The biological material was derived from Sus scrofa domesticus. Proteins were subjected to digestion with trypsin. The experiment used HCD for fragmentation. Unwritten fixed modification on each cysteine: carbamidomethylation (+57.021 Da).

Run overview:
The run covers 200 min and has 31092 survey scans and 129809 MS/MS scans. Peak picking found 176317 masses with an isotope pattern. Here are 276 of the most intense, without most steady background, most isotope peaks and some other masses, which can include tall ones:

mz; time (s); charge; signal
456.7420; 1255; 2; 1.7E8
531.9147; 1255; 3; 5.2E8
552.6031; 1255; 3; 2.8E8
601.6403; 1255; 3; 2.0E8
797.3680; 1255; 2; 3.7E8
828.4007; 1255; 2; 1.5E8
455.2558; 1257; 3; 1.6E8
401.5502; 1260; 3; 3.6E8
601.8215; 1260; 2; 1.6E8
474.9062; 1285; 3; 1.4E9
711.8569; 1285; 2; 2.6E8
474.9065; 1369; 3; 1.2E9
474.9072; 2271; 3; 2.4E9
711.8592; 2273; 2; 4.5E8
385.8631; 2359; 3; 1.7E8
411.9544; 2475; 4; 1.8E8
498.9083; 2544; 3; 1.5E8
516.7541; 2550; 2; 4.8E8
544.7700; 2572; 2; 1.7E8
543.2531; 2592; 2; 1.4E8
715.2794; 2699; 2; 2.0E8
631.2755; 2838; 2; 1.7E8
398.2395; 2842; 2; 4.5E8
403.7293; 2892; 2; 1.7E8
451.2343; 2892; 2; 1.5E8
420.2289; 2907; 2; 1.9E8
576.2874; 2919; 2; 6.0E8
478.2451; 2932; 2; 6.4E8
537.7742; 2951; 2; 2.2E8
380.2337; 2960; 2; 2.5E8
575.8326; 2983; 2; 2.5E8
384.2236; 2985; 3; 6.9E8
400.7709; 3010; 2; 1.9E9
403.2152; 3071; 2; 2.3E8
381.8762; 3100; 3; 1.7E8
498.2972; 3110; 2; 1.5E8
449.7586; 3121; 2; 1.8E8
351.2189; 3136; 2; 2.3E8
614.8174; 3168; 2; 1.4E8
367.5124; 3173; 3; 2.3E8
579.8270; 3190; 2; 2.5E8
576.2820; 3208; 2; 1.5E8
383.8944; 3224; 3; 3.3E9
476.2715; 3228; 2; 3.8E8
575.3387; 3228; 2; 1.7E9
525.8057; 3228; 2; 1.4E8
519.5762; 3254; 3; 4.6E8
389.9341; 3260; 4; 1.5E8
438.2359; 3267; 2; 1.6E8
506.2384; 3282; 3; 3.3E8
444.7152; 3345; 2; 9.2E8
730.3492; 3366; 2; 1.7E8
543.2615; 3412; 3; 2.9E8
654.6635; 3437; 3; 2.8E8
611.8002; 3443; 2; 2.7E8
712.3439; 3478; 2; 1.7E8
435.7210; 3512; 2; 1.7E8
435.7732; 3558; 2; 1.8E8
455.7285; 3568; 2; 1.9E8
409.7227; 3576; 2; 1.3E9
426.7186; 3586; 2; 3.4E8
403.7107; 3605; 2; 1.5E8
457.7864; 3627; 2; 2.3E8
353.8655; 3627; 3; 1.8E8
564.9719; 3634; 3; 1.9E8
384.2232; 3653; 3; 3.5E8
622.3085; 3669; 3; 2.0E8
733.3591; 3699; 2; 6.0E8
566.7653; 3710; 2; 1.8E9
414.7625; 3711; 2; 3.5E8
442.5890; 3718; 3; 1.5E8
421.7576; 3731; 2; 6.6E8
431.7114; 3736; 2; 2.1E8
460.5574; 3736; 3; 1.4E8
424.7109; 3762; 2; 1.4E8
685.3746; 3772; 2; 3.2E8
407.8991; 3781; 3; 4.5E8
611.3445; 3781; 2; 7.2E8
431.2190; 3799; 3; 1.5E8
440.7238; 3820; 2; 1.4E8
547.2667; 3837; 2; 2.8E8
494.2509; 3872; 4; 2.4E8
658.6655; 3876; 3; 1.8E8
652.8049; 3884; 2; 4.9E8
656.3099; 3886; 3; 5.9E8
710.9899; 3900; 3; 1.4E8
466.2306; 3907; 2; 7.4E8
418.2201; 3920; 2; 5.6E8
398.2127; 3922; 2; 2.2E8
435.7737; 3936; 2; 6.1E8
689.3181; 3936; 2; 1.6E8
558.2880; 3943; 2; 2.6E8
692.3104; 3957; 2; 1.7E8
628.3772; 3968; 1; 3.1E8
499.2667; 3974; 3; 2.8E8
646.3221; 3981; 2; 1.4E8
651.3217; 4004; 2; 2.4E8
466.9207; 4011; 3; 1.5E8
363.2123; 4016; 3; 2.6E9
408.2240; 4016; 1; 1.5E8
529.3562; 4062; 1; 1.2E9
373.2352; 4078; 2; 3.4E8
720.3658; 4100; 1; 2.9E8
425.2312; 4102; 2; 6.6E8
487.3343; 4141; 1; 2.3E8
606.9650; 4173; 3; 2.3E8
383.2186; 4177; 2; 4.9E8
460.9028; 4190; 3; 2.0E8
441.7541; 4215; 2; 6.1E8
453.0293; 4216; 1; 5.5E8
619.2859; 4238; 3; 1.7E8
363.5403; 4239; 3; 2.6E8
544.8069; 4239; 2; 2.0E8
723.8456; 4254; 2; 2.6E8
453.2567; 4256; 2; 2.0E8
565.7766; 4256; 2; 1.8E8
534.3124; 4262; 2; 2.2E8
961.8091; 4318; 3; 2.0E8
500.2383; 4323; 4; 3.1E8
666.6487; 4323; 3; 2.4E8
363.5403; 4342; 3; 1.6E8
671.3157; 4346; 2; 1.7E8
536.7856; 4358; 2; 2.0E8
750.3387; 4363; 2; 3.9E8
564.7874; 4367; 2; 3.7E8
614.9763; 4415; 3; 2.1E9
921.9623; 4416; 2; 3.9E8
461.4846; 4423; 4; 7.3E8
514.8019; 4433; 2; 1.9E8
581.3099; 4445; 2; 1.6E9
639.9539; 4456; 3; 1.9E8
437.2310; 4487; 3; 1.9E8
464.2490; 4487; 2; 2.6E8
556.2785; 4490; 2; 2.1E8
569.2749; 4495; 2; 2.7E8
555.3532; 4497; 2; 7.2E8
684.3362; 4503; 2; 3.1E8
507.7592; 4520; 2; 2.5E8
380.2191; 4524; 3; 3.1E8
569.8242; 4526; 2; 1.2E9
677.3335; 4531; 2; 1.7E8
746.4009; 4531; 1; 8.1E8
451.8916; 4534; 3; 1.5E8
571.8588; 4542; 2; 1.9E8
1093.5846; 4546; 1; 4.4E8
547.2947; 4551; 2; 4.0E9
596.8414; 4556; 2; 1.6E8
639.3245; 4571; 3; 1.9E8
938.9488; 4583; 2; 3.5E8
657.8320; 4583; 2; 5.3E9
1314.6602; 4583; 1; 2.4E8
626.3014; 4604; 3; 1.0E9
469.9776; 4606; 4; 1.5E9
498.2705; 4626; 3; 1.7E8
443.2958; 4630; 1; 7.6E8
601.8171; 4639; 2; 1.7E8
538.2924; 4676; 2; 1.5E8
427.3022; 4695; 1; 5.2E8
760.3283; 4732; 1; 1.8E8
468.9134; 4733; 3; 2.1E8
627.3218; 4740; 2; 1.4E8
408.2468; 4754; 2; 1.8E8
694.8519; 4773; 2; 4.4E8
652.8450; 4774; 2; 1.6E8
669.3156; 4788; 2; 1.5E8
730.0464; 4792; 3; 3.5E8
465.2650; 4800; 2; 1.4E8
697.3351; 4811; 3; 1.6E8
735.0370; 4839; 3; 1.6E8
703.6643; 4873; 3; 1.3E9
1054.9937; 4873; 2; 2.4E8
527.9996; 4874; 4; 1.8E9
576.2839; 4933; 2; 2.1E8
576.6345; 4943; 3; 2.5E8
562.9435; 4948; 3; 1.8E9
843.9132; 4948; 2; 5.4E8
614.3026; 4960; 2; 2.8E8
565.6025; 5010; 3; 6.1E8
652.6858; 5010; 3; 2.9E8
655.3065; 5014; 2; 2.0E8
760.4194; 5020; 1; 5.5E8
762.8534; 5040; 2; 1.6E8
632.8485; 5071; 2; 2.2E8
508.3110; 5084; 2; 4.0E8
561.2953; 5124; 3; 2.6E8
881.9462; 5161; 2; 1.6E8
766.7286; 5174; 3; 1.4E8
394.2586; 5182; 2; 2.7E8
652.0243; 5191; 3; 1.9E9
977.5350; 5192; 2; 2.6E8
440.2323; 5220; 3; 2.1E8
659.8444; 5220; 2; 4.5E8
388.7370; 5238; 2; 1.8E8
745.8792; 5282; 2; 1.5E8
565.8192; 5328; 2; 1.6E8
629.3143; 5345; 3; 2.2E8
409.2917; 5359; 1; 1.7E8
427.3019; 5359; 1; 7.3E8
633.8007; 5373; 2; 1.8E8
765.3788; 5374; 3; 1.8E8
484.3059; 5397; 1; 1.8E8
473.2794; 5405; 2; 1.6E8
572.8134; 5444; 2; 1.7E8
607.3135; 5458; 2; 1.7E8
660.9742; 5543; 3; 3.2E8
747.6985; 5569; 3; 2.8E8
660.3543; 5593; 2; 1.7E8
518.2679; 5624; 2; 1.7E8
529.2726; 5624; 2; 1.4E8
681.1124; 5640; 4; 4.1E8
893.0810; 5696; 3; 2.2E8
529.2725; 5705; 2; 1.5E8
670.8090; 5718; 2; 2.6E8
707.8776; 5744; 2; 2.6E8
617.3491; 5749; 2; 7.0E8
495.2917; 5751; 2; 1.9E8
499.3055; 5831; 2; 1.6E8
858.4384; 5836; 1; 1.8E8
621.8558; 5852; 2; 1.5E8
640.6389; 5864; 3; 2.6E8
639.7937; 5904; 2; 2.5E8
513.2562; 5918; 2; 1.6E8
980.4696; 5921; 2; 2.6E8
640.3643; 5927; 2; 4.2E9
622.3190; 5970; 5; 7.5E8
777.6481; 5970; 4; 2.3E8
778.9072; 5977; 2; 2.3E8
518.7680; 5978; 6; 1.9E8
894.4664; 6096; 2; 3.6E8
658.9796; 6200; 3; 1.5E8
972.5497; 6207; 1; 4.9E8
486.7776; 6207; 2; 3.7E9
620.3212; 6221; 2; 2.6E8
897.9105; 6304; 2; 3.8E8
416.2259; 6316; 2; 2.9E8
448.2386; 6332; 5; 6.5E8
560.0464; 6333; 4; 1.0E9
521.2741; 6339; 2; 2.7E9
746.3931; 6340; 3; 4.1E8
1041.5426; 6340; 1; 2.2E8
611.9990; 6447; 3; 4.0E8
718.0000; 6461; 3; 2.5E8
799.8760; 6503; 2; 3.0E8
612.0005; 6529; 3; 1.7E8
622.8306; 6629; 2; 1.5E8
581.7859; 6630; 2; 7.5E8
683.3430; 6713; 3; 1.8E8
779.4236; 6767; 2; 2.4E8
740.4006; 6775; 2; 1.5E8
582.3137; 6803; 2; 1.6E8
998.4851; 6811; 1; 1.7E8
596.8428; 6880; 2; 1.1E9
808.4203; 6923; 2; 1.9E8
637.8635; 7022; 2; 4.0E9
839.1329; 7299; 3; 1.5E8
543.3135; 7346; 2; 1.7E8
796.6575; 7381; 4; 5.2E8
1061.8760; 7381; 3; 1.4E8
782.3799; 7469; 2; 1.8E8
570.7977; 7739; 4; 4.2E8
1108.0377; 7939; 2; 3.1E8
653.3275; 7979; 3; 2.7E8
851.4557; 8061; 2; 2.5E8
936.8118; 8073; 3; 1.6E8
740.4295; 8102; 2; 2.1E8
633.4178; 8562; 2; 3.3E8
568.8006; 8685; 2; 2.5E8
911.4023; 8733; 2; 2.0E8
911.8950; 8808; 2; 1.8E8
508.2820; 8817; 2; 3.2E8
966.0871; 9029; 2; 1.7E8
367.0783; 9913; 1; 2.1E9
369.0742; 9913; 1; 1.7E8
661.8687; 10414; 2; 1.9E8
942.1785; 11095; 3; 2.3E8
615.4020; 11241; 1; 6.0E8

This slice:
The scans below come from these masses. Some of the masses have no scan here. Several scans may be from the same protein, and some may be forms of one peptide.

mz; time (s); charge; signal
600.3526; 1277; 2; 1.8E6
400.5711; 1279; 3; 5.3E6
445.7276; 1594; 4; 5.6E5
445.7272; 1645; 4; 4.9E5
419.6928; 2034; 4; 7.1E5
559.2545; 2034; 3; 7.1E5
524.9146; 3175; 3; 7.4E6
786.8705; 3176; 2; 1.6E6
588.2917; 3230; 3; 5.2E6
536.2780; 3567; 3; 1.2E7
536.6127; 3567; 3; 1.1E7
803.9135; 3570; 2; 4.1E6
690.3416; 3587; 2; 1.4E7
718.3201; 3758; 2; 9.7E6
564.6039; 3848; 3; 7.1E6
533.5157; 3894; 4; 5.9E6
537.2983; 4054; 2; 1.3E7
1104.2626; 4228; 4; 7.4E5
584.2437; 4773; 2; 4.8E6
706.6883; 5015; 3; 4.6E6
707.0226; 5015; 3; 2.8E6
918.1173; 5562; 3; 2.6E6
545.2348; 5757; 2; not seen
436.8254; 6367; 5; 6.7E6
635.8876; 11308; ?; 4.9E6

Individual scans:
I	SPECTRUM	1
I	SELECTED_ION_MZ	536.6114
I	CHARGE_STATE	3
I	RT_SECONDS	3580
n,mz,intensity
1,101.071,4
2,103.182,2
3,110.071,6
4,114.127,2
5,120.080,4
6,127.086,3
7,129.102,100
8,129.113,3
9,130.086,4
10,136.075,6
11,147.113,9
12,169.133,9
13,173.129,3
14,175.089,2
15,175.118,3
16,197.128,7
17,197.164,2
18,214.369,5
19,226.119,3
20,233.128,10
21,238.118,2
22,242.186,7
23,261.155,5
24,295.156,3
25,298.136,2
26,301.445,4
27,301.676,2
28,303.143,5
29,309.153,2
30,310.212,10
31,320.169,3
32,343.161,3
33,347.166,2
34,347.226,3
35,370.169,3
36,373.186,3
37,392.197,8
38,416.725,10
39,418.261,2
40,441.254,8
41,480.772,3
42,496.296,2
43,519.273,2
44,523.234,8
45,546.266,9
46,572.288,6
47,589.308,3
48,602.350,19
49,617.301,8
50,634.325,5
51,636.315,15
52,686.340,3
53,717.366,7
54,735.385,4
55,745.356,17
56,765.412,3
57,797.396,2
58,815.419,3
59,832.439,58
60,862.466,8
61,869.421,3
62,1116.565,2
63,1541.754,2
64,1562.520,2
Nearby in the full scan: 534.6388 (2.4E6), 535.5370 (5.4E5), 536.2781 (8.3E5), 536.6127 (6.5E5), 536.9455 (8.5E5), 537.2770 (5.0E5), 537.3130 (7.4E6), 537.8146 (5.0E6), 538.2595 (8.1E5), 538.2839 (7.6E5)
Fragment ions: 129.10: y1-H2O+, 602.35: y6+, 745.36: b6+, 147.11: y1+, 546.27: b4+, 862.47: y8+, 617.30: b5+, 717.37: a6+, 242.19: y2-H2O+, 136.08: Imm-Y, 303.14: b2-NH3+, 101.07: Imm-Q, 130.09: y1-NH3+, 320.17: b2+, 589.31: a5+, 129.11: Imm-R, 343.16: int. PSAS, 765.41: y7+, 373.19: b6++, 347.23: y3+, 418.26: y4+, 309.15: b5++, 301.68: y6++, 298.14: int. PEA
Interpretation: YRPEAQPYPSASLK at M+1
Chance of being right: 0.99

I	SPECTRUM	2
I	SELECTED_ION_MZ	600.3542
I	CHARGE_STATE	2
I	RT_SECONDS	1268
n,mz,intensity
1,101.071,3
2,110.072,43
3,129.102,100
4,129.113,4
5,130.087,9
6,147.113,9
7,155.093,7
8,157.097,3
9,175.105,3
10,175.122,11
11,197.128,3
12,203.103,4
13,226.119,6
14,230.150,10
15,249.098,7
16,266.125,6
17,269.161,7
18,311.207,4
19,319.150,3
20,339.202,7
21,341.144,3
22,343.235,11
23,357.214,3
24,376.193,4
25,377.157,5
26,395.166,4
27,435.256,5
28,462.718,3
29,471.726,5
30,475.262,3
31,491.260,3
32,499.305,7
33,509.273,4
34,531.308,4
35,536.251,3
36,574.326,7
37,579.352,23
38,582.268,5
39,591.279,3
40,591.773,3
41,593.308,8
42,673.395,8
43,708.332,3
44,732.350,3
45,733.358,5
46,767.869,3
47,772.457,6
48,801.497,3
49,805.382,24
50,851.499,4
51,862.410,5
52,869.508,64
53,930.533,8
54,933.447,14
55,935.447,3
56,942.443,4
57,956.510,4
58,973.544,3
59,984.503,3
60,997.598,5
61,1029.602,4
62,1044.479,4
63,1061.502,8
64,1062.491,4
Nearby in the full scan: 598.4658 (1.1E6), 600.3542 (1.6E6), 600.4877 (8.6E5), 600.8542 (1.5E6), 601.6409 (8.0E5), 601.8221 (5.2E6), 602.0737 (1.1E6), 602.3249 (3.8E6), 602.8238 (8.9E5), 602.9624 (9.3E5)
Fragment ions: 129.10: y1-H2O+, 869.51: y9+, 343.24: y3+, 130.09: y1-NH3+, 147.11: y1+, 339.20: int. PGAI, 499.31: y10++, 226.12: int. PGA, 772.46: y8+, 435.26: y9++, 997.60: y10+, 203.10: b2+, 531.31: y5+, 851.50: y9-H2O+, 175.11: a2+
Interpretation: TTKPGAISTPVK
Chance of being right: 0.99

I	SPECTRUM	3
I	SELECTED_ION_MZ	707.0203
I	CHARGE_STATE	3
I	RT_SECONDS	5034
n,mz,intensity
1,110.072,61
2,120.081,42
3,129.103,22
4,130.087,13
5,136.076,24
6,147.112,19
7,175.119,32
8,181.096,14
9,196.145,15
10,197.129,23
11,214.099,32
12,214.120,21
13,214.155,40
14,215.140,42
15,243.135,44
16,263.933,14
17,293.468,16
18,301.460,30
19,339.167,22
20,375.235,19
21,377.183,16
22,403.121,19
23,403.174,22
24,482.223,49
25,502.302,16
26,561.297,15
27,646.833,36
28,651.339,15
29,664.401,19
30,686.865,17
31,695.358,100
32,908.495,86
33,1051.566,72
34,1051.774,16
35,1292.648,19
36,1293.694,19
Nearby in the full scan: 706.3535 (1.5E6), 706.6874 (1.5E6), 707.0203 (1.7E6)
Fragment ions: 695.36: y13++, 908.50: y8+, 110.07: Imm-H, 482.22: int. PPTAD, 243.14: b2+, 215.14: a2+, 646.83: y12++, 175.12: y1+, 1292.65: y12+, 375.24: y3+, 561.30: y5+
Interpretation: LEEPTSAPPTADPLHADSLR at M+2
Chance of being right: 0.90

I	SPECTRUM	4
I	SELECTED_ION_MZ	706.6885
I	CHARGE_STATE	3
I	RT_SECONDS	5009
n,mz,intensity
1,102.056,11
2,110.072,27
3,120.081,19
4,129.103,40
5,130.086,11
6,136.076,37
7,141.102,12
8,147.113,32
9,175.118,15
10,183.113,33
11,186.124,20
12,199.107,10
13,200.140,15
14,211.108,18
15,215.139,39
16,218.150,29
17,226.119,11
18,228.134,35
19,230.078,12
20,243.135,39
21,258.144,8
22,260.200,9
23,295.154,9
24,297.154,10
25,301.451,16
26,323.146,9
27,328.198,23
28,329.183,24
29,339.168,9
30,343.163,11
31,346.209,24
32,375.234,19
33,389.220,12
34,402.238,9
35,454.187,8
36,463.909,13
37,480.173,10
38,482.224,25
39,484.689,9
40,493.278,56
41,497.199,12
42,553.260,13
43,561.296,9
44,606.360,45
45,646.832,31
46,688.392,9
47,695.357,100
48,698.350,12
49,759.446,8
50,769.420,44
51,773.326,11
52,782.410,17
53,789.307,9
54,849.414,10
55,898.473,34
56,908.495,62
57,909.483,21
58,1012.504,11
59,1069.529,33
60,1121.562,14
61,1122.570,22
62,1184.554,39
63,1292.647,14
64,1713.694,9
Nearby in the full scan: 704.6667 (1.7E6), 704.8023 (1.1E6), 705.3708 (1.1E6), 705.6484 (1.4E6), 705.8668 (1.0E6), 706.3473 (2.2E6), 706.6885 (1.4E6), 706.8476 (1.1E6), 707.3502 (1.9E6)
Fragment ions: 695.36: y13++, 908.50: y8+, 243.14: b2+, 215.14: a2+, 646.83: y12++, 110.07: Imm-H, 482.22: int. PPTAD, 375.23: y3+, 175.12: y1+, 1292.65: y12+, 698.35: y6+, 102.06: Imm-E, 561.30: y5+
Interpretation: LEEPTSAPPTADPLHADSLR at M+1
Chance of being right: 0.90

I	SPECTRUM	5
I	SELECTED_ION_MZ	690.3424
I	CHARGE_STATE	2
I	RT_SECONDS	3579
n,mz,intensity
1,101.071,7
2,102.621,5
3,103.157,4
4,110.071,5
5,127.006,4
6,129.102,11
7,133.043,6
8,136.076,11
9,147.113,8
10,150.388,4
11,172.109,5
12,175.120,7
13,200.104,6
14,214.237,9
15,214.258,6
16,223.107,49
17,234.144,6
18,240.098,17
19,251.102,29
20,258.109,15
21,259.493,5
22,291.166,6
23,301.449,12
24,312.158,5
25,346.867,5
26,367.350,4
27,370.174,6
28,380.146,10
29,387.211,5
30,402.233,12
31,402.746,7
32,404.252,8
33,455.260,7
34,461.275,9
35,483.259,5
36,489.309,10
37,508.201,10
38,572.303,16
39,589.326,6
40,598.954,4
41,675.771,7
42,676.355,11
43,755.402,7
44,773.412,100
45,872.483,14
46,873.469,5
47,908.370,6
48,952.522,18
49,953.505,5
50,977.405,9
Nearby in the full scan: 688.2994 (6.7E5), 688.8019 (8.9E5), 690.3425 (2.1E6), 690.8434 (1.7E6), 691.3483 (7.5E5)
Fragment ions: 773.41: y8+, 223.11: a2+, 251.10: b2+, 240.10: int. EQ-H2O, 572.30: y6-NH3+, 258.11: int. EQ, 872.48: y9+, 129.10: y1-H2O+, 136.08: Imm-Y, 676.36: y7+, 508.20: b4+, 380.15: b3+, 461.28: y5+, 147.11: y1+, 404.25: y4+, 755.40: y8-H2O+, 101.07: Imm-Q, 234.14: y2+, 370.17: int. PSQG, 291.17: y3+, 589.33: y6+, 387.21: y8++
Interpretation: SYEQVPSQGLGSK
Chance of being right: 0.99

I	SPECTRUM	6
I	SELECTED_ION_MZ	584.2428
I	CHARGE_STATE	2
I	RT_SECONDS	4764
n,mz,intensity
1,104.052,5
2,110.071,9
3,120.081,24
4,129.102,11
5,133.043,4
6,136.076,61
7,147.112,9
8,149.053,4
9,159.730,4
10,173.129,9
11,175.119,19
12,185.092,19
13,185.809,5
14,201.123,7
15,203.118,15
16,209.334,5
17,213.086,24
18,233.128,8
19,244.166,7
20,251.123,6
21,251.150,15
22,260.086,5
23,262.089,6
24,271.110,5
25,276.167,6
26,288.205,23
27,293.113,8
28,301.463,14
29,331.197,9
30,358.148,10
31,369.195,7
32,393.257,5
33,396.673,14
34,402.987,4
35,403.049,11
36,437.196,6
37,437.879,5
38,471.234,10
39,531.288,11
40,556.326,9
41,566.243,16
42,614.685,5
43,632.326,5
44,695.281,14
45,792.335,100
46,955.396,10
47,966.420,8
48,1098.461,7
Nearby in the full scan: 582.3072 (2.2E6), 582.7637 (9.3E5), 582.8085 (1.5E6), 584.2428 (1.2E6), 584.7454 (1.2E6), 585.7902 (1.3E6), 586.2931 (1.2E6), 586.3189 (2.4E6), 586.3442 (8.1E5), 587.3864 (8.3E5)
Fragment ions: 792.34: y6+, 136.08: Imm-Y, 213.09: b2+, 175.12: y1+, 185.09: a2+, 566.24: y4+, 695.28: y5+, 396.67: y6++, 955.40: y7+, 437.20: y3+, 104.05: Imm-M
Interpretation: DPYPEEMMR
Chance of being right: 0.99

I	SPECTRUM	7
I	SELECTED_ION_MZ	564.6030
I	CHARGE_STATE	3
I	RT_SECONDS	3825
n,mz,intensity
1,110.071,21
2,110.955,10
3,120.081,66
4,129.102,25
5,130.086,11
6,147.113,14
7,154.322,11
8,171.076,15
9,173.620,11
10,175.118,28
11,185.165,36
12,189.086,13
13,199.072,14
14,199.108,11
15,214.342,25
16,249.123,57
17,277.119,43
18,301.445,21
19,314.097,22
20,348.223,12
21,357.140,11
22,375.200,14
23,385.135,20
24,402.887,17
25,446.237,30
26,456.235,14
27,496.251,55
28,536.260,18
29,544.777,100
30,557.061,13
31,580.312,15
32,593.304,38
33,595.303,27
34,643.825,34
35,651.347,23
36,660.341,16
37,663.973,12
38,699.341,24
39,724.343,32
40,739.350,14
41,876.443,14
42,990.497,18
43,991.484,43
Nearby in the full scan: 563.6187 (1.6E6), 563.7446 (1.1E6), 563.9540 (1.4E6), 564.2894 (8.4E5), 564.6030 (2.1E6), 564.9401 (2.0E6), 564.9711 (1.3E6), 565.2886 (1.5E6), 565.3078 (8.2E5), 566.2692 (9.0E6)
Fragment ions: 544.78: y9++, 120.08: Imm-F, 249.12: a2+, 496.25: y8++, 277.12: b2+, 991.48: y8+, 643.83: y11++, 175.12: y1+, 595.30: y10++, 699.34: y12-H2O++, 536.26: y9-NH3++, 876.44: y7-H2O+, 199.11: int. PT
Interpretation: FEEPTPPSYESRPR
Chance of being right: 0.90
Apparently also in the isolation window: ESDAMFAAER, 2+, precursor 563.74. Ions: 375.20: y3+, 446.24: y4+, 593.30: y5+, 724.34: y6+

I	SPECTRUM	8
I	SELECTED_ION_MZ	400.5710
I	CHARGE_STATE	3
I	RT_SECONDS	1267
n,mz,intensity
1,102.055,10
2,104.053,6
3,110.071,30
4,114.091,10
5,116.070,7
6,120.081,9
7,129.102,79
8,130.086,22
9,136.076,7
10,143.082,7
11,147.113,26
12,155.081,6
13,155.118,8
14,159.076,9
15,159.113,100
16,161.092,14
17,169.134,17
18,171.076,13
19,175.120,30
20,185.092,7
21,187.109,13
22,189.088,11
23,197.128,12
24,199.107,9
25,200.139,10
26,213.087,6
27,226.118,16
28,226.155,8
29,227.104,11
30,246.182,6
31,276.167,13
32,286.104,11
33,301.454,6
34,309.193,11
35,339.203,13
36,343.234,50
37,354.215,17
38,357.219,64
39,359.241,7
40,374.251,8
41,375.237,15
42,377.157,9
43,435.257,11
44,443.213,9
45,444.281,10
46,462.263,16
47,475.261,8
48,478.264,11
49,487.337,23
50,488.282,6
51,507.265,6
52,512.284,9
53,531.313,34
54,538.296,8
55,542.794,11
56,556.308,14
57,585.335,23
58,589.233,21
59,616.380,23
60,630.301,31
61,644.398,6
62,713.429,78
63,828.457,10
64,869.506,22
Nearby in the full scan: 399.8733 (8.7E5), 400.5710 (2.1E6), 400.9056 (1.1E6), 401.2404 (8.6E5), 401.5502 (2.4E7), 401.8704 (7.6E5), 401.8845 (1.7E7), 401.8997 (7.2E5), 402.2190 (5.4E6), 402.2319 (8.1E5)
The same neutral mass as scan 2, at another charge and at about the same time. Recurring here: that scan's y1+, y3+, y5+, y9+ and y9++.
Fragment ions: 129.10: y1-H2O+, 343.23: y3+, 531.31: y5+, 147.11: y1+, 869.51: y9+, 130.09: y1-NH3+, 556.31: b6+, 435.26: y9++, 444.28: y4+, 538.30: b6-H2O+, 185.09: b2-H2O+, 246.18: y2+, 644.40: y6+
Interpretation: TTKPGAISTPVK
Chance of being right: 0.99
Apparently also in the isolation window: SVTSDPELARK, 3+, precursor 401.55. Ions: 187.11: b2+, 374.25: y3+, 487.34: y4+, 616.38: y5+, 713.43: y6+, 828.46: y7+

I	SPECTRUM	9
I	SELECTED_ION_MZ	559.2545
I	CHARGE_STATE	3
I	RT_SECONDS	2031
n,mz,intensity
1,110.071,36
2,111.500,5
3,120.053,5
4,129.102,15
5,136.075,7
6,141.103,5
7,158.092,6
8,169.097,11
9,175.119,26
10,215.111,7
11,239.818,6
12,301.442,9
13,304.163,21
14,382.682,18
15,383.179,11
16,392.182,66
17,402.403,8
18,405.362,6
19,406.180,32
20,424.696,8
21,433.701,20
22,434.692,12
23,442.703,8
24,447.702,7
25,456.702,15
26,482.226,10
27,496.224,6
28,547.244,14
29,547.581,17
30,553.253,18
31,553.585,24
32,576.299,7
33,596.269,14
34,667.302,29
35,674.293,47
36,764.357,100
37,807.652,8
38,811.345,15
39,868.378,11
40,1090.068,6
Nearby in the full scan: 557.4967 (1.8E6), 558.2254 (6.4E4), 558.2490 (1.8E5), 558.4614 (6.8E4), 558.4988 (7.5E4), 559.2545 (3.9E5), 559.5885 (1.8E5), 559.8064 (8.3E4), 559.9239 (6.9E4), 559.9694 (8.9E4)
Fragment ions: 764.36: y6+, 674.29: b5+, 110.07: Imm-H, 406.18: b6++, 667.30: y5+, 175.12: y1+, 553.59: parent-NH3+++, 304.16: y2+, 553.25: parent-H2O+++, 382.68: y6++, 811.35: b6+, 456.70: b7++, 596.27: y4+, 169.10: int. PA, 424.70: y7-NH3++, 136.08: Imm-Y, 447.70: b7-H2O++, 496.22: b8-H2O++, 158.09: y1-NH3+, 141.10: int. PA-CO
Interpretation: LRCEDHTPAYEER
Chance of being right: 0.99

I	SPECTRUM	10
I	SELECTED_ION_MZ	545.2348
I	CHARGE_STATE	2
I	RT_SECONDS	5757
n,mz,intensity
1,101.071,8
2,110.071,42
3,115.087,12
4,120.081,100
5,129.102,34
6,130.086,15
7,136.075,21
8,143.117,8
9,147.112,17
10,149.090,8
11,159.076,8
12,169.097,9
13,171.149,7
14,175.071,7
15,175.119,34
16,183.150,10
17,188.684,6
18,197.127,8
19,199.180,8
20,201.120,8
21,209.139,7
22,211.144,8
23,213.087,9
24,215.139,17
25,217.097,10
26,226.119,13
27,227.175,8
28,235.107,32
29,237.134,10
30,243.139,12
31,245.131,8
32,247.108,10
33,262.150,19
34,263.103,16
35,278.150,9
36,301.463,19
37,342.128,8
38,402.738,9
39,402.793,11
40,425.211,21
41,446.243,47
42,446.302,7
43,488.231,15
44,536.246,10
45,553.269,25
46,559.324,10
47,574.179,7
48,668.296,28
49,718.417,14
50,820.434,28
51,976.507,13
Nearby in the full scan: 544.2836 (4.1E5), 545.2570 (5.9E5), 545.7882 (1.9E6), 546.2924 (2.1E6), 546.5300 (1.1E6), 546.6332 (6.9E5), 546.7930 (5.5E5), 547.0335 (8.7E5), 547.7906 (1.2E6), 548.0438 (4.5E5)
Fragment ions: 120.08: Imm-F, 175.12: y1+, 668.30: y5+, 553.27: y4+, 136.08: Imm-Y, 425.21: y3+, 262.15: y2+, 536.25: y4-NH3+, 247.11: a2+, 101.07: Imm-Q
Interpretation: (pyro)-QYFDQYSR
Chance of being right: 0.90

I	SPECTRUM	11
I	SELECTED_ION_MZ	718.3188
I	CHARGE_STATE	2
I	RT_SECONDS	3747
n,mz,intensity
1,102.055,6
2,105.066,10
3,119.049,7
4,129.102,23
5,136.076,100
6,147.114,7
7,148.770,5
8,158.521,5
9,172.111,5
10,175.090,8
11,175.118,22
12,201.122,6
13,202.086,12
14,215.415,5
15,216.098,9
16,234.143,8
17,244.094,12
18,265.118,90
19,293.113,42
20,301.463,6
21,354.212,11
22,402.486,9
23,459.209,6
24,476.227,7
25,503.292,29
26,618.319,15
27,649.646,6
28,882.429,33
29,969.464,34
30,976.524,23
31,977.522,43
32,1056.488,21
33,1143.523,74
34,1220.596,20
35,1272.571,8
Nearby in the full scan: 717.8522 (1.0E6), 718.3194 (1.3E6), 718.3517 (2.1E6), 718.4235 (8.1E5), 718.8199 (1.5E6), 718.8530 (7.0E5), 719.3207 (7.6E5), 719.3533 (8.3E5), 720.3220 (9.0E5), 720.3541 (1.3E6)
Fragment ions: 136.08: Imm-Y, 265.12: a2+, 1143.52: y10+, 293.11: b2+, 969.46: y8+, 882.43: y7+, 503.29: y4+, 175.12: y1+, 1056.49: y9+, 618.32: y5+, 244.09: int. DQ, 216.10: int. DQ-CO, 1272.57: y11+, 476.23: y8-H2O++, 102.06: Imm-E, 201.12: int. LS
Interpretation: YESSSYTDQLSR
Chance of being right: 0.99

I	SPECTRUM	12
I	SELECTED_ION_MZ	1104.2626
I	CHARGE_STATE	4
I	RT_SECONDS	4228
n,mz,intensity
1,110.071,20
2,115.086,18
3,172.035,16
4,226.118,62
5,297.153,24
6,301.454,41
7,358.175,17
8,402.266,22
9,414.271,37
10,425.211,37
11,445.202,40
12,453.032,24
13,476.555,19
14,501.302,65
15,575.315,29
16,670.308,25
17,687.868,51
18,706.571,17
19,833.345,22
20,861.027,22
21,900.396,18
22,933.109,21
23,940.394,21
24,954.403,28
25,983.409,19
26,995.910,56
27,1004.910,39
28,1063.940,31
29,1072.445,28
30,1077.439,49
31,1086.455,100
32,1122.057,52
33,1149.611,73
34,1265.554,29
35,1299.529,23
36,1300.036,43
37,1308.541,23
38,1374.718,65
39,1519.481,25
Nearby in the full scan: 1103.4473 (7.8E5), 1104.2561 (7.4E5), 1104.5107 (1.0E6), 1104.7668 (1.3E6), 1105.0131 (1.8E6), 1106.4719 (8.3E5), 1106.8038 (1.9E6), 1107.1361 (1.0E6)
Fragment ions: 1086.46: b19++, 1149.61: y11+, 1374.72: y13+, 501.30: y5+, 226.12: int. PQ, 995.91: b18-H2O++, 1122.06: y21++, 687.87: y13++, 1077.44: b19-H2O++, 1300.04: b23-NH3++, 445.20: int. PPYS, 1004.91: b18++, 414.27: y4+, 425.21: int. PQAQ, 575.32: y11++, 954.40: b17++, 297.15: int. PQA, 1308.54: b23++, 1299.53: b23-H2O++, 833.35: b15++, 110.07: Imm-H, 900.40: b8+, 358.18: int. YPP
Interpretation: SSEPVREDSSGMHHENQTYPPYSPQAQPQPVHSIDSPGLK
Chance of being right: 0.90

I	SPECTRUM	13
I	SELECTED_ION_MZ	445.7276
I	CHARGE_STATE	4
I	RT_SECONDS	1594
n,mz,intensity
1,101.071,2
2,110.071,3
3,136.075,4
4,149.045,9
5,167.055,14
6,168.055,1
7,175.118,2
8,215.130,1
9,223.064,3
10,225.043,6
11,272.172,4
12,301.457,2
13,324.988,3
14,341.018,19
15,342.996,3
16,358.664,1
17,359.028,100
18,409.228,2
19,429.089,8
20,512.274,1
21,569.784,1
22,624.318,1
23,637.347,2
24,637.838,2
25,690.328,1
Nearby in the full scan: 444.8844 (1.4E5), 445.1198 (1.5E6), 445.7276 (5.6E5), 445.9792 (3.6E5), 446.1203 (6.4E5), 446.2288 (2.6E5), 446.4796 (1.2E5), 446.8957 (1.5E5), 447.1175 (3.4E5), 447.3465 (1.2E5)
Fragment ions: 272.17: y2+, 136.08: Imm-Y, 110.07: Imm-H, 175.12: y1+, 409.23: y3+, 101.07: a1+, 637.35: y11++, 569.78: b10-H2O++, 624.32: y5+, 512.27: b9-H2O++
Interpretation: QSYQPRPALDSQHPR
Chance of being right: 0.90

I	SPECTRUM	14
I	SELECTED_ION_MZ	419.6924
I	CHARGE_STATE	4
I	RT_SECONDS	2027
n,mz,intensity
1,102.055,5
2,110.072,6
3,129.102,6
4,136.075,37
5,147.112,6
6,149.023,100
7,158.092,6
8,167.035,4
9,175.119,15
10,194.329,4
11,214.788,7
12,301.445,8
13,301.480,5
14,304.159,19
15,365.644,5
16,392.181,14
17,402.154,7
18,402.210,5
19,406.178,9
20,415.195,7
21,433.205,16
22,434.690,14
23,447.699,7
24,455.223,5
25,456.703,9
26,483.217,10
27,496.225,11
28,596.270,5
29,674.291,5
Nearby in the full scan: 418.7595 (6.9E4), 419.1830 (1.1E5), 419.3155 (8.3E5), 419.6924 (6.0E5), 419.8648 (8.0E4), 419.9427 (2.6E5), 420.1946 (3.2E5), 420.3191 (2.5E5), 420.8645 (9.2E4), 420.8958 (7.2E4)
The same neutral mass as scan 9, in a different charge state and at about the same time. Recurring here: scan 9's b5+, b6++, b7++, y1+, y2+ and y4+.
Fragment ions: 136.08: Imm-Y, 304.16: y2+, 433.21: y3+, 175.12: y1+, 496.23: b8-H2O++, 456.70: b7++, 406.18: b6++, 415.20: b10+++, 447.70: b7-H2O++, 110.07: Imm-H, 158.09: y1-NH3+, 102.06: Imm-E, 674.29: b5+, 596.27: y4+
Interpretation: LRCEDHTPAYEER
Chance of being right: 0.99

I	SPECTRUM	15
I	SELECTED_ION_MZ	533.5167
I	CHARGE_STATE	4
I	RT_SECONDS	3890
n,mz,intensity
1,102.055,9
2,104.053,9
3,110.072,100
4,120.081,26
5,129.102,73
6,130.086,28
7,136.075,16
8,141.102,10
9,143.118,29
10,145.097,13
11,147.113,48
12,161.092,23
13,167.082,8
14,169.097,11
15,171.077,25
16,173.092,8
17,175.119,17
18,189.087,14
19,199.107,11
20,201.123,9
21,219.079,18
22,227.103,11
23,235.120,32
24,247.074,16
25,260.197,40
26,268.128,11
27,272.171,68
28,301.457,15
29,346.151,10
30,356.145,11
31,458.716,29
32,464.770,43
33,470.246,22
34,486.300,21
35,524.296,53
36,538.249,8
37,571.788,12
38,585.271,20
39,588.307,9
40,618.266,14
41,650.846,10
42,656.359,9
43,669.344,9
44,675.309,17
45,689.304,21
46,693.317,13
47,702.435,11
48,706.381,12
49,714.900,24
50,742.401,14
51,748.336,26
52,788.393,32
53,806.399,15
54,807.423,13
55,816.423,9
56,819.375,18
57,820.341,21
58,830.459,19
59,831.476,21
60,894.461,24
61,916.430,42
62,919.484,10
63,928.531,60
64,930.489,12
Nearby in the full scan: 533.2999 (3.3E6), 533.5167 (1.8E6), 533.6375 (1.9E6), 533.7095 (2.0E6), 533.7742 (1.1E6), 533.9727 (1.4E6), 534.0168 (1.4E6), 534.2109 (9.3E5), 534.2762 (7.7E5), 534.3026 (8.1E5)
Fragment ions: 110.07: Imm-H, 916.43: y8+, 458.72: y8++, 748.34: y6+, 171.08: b2-H2O+, 161.09: a2+, 470.25: y4+, 585.27: y5+, 819.38: y7+, 175.12: y1+, 136.08: Imm-Y, 189.09: b2+, 930.49: b8+, 356.15: int. EEP, 102.06: Imm-E
Interpretation: TSTLRLEEPSTPAYDAHSR
Chance of being right: 0.90
Apparently also in the isolation window: HPEELSLLK, 2+, precursor 533.30. Ions: 147.11: y1+, 235.12: b2+, 260.20: y2+, 693.32: b6+, 702.44: y6+, 806.40: b7+, 919.48: b8+, 928.53: y8+

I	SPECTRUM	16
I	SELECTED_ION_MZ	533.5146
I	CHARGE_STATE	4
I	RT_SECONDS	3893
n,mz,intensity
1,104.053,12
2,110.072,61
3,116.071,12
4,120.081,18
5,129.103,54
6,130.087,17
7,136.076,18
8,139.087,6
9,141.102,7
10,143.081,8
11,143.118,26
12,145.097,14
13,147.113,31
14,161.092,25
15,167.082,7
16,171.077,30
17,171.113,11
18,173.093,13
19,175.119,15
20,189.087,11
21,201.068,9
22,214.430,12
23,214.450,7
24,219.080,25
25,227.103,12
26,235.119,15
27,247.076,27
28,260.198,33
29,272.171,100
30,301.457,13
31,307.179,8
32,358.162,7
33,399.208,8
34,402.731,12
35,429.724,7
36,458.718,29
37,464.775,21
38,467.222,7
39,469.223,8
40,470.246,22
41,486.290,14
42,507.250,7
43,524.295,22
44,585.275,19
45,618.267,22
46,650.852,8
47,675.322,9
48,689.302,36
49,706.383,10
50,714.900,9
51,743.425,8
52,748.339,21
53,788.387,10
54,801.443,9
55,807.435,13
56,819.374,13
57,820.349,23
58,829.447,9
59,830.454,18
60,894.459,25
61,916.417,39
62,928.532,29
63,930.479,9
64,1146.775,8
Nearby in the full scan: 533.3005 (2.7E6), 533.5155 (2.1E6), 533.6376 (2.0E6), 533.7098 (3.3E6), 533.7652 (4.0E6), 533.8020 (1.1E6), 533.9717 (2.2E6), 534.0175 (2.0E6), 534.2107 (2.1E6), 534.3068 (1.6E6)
The same precursor as scan 15 and at about the same time. Recurring here: scan 15's b8+, y1+, y4+, y5+, y6+, y7+, y8+ and y8++.
Fragment ions: 110.07: Imm-H, 916.42: y8+, 171.08: b2-H2O+, 458.72: y8++, 161.09: a2+, 470.25: y4+, 748.34: y6+, 585.28: y5+, 136.08: Imm-Y, 175.12: y1+, 819.37: y7+, 189.09: b2+, 801.44: b7+, 930.48: b8+, 399.21: y3+
Interpretation: TSTLRLEEPSTPAYDAHSR
Chance of being right: 0.99

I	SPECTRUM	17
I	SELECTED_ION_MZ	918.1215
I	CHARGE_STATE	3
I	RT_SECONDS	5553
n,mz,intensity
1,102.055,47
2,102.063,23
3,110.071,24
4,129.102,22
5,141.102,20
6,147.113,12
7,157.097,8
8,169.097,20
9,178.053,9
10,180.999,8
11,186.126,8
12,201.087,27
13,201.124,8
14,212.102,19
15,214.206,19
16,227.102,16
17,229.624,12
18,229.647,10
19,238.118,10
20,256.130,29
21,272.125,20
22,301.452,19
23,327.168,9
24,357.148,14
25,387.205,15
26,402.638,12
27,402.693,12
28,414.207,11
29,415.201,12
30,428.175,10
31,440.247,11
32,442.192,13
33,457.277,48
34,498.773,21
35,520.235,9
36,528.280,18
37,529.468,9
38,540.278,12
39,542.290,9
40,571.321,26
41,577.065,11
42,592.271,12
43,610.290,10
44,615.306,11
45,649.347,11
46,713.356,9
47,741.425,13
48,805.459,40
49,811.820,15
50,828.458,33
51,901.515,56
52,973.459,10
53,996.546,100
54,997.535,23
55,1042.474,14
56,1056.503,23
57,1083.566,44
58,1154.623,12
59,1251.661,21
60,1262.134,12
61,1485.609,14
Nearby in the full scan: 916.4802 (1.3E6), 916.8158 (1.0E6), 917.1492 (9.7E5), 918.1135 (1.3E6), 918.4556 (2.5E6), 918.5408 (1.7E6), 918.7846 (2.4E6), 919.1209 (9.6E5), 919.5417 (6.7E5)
Fragment ions: 996.55: y10+, 457.28: y4+, 102.06: Imm-E, 828.46: y8+, 256.13: int. PAS, 201.09: b2+, 571.32: y5+, 129.10: y1-H2O+, 1251.66: y13+, 498.77: y10++, 272.13: b3+, 528.28: int. PGPYL, 1042.47: b11-H2O+, 741.43: y7+, 442.19: int. PETN, 147.11: y1+, 540.28: int. PASAVN, 415.20: int. PGPY, 1154.62: y12+, 440.25: y4-NH3+, 238.12: int. PAS-H2O, 428.18: b5-H2O+, 973.46: b10+, 542.29: y11++, 327.17: int. ASPA
Interpretation: AEASSPGPYLSPETNPASPASAVNPNVK
Chance of being right: 0.90

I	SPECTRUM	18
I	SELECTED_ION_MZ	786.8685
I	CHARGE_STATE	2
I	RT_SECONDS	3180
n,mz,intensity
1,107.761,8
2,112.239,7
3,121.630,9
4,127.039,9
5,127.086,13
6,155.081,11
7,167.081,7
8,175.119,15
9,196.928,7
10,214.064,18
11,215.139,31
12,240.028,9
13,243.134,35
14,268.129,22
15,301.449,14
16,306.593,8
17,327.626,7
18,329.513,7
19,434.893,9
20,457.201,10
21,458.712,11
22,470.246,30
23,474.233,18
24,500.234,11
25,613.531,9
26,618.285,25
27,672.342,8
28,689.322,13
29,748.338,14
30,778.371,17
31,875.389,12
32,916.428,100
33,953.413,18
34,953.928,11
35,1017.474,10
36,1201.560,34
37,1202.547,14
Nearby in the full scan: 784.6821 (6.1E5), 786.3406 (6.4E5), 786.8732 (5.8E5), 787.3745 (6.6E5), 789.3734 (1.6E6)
Against scan 16, this peptide measures about 558.31 Da lighter. The peaks in common include scan 16's y1+, y4+, y6+ and y8+. Shifted by that mass: that scan's b7+ to 243.13 (b2+ here).
Fragment ions: 916.43: y8+, 243.13: b2+, 1201.56: y11+, 215.14: a2+, 470.25: y4+, 175.12: y1+, 748.34: y6+, 500.23: y9-H2O++, 1017.47: y9+
Interpretation: LEEPSTPAYDAHSR
Chance of being right: 0.99

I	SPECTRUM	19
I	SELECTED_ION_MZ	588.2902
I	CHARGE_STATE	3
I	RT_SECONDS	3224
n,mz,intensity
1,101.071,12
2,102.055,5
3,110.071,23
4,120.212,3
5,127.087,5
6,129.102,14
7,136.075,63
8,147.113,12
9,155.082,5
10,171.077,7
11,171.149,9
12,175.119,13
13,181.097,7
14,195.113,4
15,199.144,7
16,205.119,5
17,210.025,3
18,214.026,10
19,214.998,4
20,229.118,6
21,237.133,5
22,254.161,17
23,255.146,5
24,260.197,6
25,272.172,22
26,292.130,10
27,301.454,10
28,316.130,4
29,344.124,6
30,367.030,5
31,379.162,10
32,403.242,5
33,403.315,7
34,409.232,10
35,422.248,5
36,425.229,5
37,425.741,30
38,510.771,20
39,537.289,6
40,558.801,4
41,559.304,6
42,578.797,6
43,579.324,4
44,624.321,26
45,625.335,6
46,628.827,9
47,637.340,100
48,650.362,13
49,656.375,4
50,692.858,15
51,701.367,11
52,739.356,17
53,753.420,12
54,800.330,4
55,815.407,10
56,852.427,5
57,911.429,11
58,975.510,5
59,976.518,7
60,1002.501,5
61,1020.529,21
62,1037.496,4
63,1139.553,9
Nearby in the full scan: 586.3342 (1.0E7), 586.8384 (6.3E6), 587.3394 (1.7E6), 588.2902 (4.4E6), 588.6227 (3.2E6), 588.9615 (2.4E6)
Against scan 13, this peptide measures about 17.03 Da lighter. Recurring here: scan 13's y1+, y2+, y3+, y5+ and y11++.
Fragment ions: 637.34: y11++, 136.08: Imm-Y, 624.32: y5+, 110.07: Imm-H, 272.17: y2+, 1020.53: y9+, 510.77: y9++, 254.16: y2-H2O+, 739.36: y6+, 692.86: y12-NH3++, 650.36: int. PRPALD, 175.12: y1+, 101.07: Imm-Q, 911.43: b8+, 701.37: y12++, 292.13: int. YQ, 409.23: y3+, 379.16: int. SYQ, 1139.55: b10+, 628.83: y11-NH3++, 171.08: a2+, 344.12: b3-H2O+, 229.12: int. LD, 537.29: y4+, 205.12: y3++, 422.25: int. PRPA, 255.15: y2-NH3+, 1002.50: y9-H2O+, 852.43: y7+
Interpretation: (pyro)-QSYQPRPALDSQHPR
Chance of being right: 0.99

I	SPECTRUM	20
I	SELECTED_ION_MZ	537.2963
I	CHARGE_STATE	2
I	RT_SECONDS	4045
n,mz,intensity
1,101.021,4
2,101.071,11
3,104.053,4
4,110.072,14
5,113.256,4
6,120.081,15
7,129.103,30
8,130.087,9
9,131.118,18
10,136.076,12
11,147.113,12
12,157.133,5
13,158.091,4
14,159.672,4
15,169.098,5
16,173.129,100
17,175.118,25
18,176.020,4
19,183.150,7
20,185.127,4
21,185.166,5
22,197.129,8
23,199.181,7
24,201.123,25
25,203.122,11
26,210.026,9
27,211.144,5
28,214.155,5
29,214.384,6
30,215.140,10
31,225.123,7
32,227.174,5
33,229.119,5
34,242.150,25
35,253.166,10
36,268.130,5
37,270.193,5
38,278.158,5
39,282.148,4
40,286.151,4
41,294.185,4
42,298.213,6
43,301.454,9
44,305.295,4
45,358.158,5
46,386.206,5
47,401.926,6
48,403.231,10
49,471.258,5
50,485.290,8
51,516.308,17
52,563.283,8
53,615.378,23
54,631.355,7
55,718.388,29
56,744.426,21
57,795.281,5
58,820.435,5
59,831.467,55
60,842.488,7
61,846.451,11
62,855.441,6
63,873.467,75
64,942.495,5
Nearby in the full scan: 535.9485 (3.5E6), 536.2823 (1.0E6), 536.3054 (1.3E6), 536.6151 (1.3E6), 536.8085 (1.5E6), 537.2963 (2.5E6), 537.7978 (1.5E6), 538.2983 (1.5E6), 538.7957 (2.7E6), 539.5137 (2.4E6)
Fragment ions: 173.13: a2+, 873.47: y7+, 175.12: y1+, 201.12: b2+, 615.38: y5+, 744.43: y6+, 516.31: y4+, 403.23: y3+, 855.44: y7-H2O+, 358.16: int. VEE, 386.21: y3-NH3+, 158.09: y1-NH3+, 286.15: y2-H2O+
Interpretation: TVEEVIVER
Chance of being right: 0.99

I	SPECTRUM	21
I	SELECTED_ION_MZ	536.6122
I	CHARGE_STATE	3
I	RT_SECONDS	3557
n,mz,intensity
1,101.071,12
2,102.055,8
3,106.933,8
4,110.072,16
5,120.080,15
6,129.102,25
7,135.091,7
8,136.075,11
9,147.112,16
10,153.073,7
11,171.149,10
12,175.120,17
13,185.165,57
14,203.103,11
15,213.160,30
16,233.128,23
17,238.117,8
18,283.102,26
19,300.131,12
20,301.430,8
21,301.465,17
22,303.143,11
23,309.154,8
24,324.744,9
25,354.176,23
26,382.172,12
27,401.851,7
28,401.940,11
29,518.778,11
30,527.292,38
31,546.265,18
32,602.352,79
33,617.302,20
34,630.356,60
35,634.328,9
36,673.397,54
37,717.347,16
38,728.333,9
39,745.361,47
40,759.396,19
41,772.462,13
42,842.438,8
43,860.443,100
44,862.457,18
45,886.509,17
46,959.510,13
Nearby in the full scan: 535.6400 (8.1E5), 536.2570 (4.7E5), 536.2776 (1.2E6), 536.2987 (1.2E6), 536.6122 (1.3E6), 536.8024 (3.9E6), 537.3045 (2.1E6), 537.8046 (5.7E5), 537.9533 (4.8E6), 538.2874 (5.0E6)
Fragment ions: 602.35: y6+, 745.36: b6+, 129.10: y1-H2O+, 617.30: b5+, 546.27: b4+, 862.46: y8+, 147.11: y1+, 101.07: Imm-Q, 303.14: b2-NH3+, 136.08: Imm-Y, 728.33: b6-NH3+, 102.06: Imm-E, 309.15: b5++
Interpretation: YRPEAQPYPSASLK at M+1
Chance of being right: 0.90

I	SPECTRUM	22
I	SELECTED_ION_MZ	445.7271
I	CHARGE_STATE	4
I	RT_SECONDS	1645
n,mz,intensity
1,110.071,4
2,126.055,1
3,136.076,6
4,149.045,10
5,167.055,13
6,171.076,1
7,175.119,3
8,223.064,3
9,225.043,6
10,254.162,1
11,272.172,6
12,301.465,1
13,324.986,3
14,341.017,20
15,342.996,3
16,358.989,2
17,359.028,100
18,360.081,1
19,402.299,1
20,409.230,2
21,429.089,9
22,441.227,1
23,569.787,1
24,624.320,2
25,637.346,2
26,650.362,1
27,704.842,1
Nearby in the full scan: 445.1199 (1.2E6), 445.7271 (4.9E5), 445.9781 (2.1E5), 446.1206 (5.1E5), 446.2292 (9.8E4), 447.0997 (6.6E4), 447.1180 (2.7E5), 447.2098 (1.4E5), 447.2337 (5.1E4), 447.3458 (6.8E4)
Same precursor as scan 13. Shared peaks include scan 13's y1+, y2+, y3+, y5+ and y11++.
Fragment ions: 136.08: Imm-Y, 272.17: y2+, 110.07: Imm-H, 175.12: y1+, 637.35: y11++, 409.23: y3+, 624.32: y5+, 254.16: y2-H2O+, 569.79: b10-H2O++, 441.23: parent-H2O++++
Interpretation: QSYQPRPALDSQHPR
Chance of being right: 0.90

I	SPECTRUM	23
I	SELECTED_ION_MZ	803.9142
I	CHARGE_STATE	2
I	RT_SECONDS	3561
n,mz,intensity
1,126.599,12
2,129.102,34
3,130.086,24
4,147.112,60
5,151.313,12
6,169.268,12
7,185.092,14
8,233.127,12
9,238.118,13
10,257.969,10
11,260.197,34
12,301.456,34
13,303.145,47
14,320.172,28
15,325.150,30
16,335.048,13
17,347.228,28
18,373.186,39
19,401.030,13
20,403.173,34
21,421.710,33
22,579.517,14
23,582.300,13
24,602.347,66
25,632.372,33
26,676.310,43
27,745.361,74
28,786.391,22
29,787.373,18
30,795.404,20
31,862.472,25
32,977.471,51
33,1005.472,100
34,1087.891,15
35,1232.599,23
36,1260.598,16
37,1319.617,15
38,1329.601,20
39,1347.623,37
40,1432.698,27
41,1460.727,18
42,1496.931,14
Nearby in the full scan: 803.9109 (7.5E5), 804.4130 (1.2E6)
Fragment ions: 1005.47: b8+, 745.36: b6+, 602.35: y6+, 147.11: y1+, 303.15: b2-NH3+, 1347.62: b12+, 260.20: y2+, 129.10: y1-H2O+, 421.71: b7++, 347.23: y3+, 320.17: b2+, 862.47: y8+, 130.09: y1-NH3+, 1232.60: a11+, 795.40: parent-NH3++, 1329.60: b12-H2O+, 1460.73: b13+, 1260.60: b11+, 185.09: int. PS
Interpretation: YRPEAQPYPSASLK
Chance of being right: 0.99

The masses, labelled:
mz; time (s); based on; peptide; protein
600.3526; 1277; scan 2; TTKPGAISTPVK; TJP1
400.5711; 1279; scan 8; TTKPGAISTPVK; TJP1
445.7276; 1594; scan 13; QSYQPRPALDSQHPR; TJP1
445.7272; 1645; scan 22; QSYQPRPALDSQHPR; TJP1
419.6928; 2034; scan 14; LRCEDHTPAYEER; TJP1
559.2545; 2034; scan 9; LRCEDHTPAYEER; TJP1
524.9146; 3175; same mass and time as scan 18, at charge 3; LEEPSTPAYDAHSR; TJP1
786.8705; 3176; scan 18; LEEPSTPAYDAHSR; TJP1
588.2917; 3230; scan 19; (pyro)-QSYQPRPALDSQHPR; TJP1
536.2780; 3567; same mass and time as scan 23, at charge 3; YRPEAQPYPSASLK; TJP1
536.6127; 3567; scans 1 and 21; YRPEAQPYPSASLK at M+1; TJP1
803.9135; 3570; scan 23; YRPEAQPYPSASLK; TJP1
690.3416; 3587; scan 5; SYEQVPSQGLGSK; TJP1
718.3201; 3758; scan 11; YESSSYTDQLSR; TJP1
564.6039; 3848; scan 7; FEEPTPPSYESRPR; TJP1
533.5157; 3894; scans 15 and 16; TSTLRLEEPSTPAYDAHSR; TJP1
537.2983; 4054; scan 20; TVEEVIVER; TJP1
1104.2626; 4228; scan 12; SSEPVREDSSGMHHENQTYPPYSPQAQPQPVHSIDSPGLK; TJP1
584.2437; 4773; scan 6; DPYPEEMMR; TJP1
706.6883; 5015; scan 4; LEEPTSAPPTADPLHADSLR at M+1; TJP1
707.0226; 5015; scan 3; LEEPTSAPPTADPLHADSLR at M+2; TJP1
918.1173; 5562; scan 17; AEASSPGPYLSPETNPASPASAVNPNVK; TJP1
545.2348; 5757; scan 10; (pyro)-QYFDQYSR; TJP1
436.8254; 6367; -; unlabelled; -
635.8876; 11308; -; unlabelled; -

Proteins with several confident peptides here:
- Scans 1, 2, 3, 4, 5, 6, 7, 8, 9, 10, 11, 12, 13, 14, 15, 16, 17, 18, 19, 20, 21, 22 and 23: 15 peptides of Zona occludens protein 1 (TJP1, A0A8D0VFE9). These scans cover residues 439-450, 459-467, 970-1009, 1016-1043, 1049-1068, 1099-1107, 1154-1165, 1171-1183, 1191-1205, 1225-1238, 1245-1277 and 1283-1303 of its 1862 residues.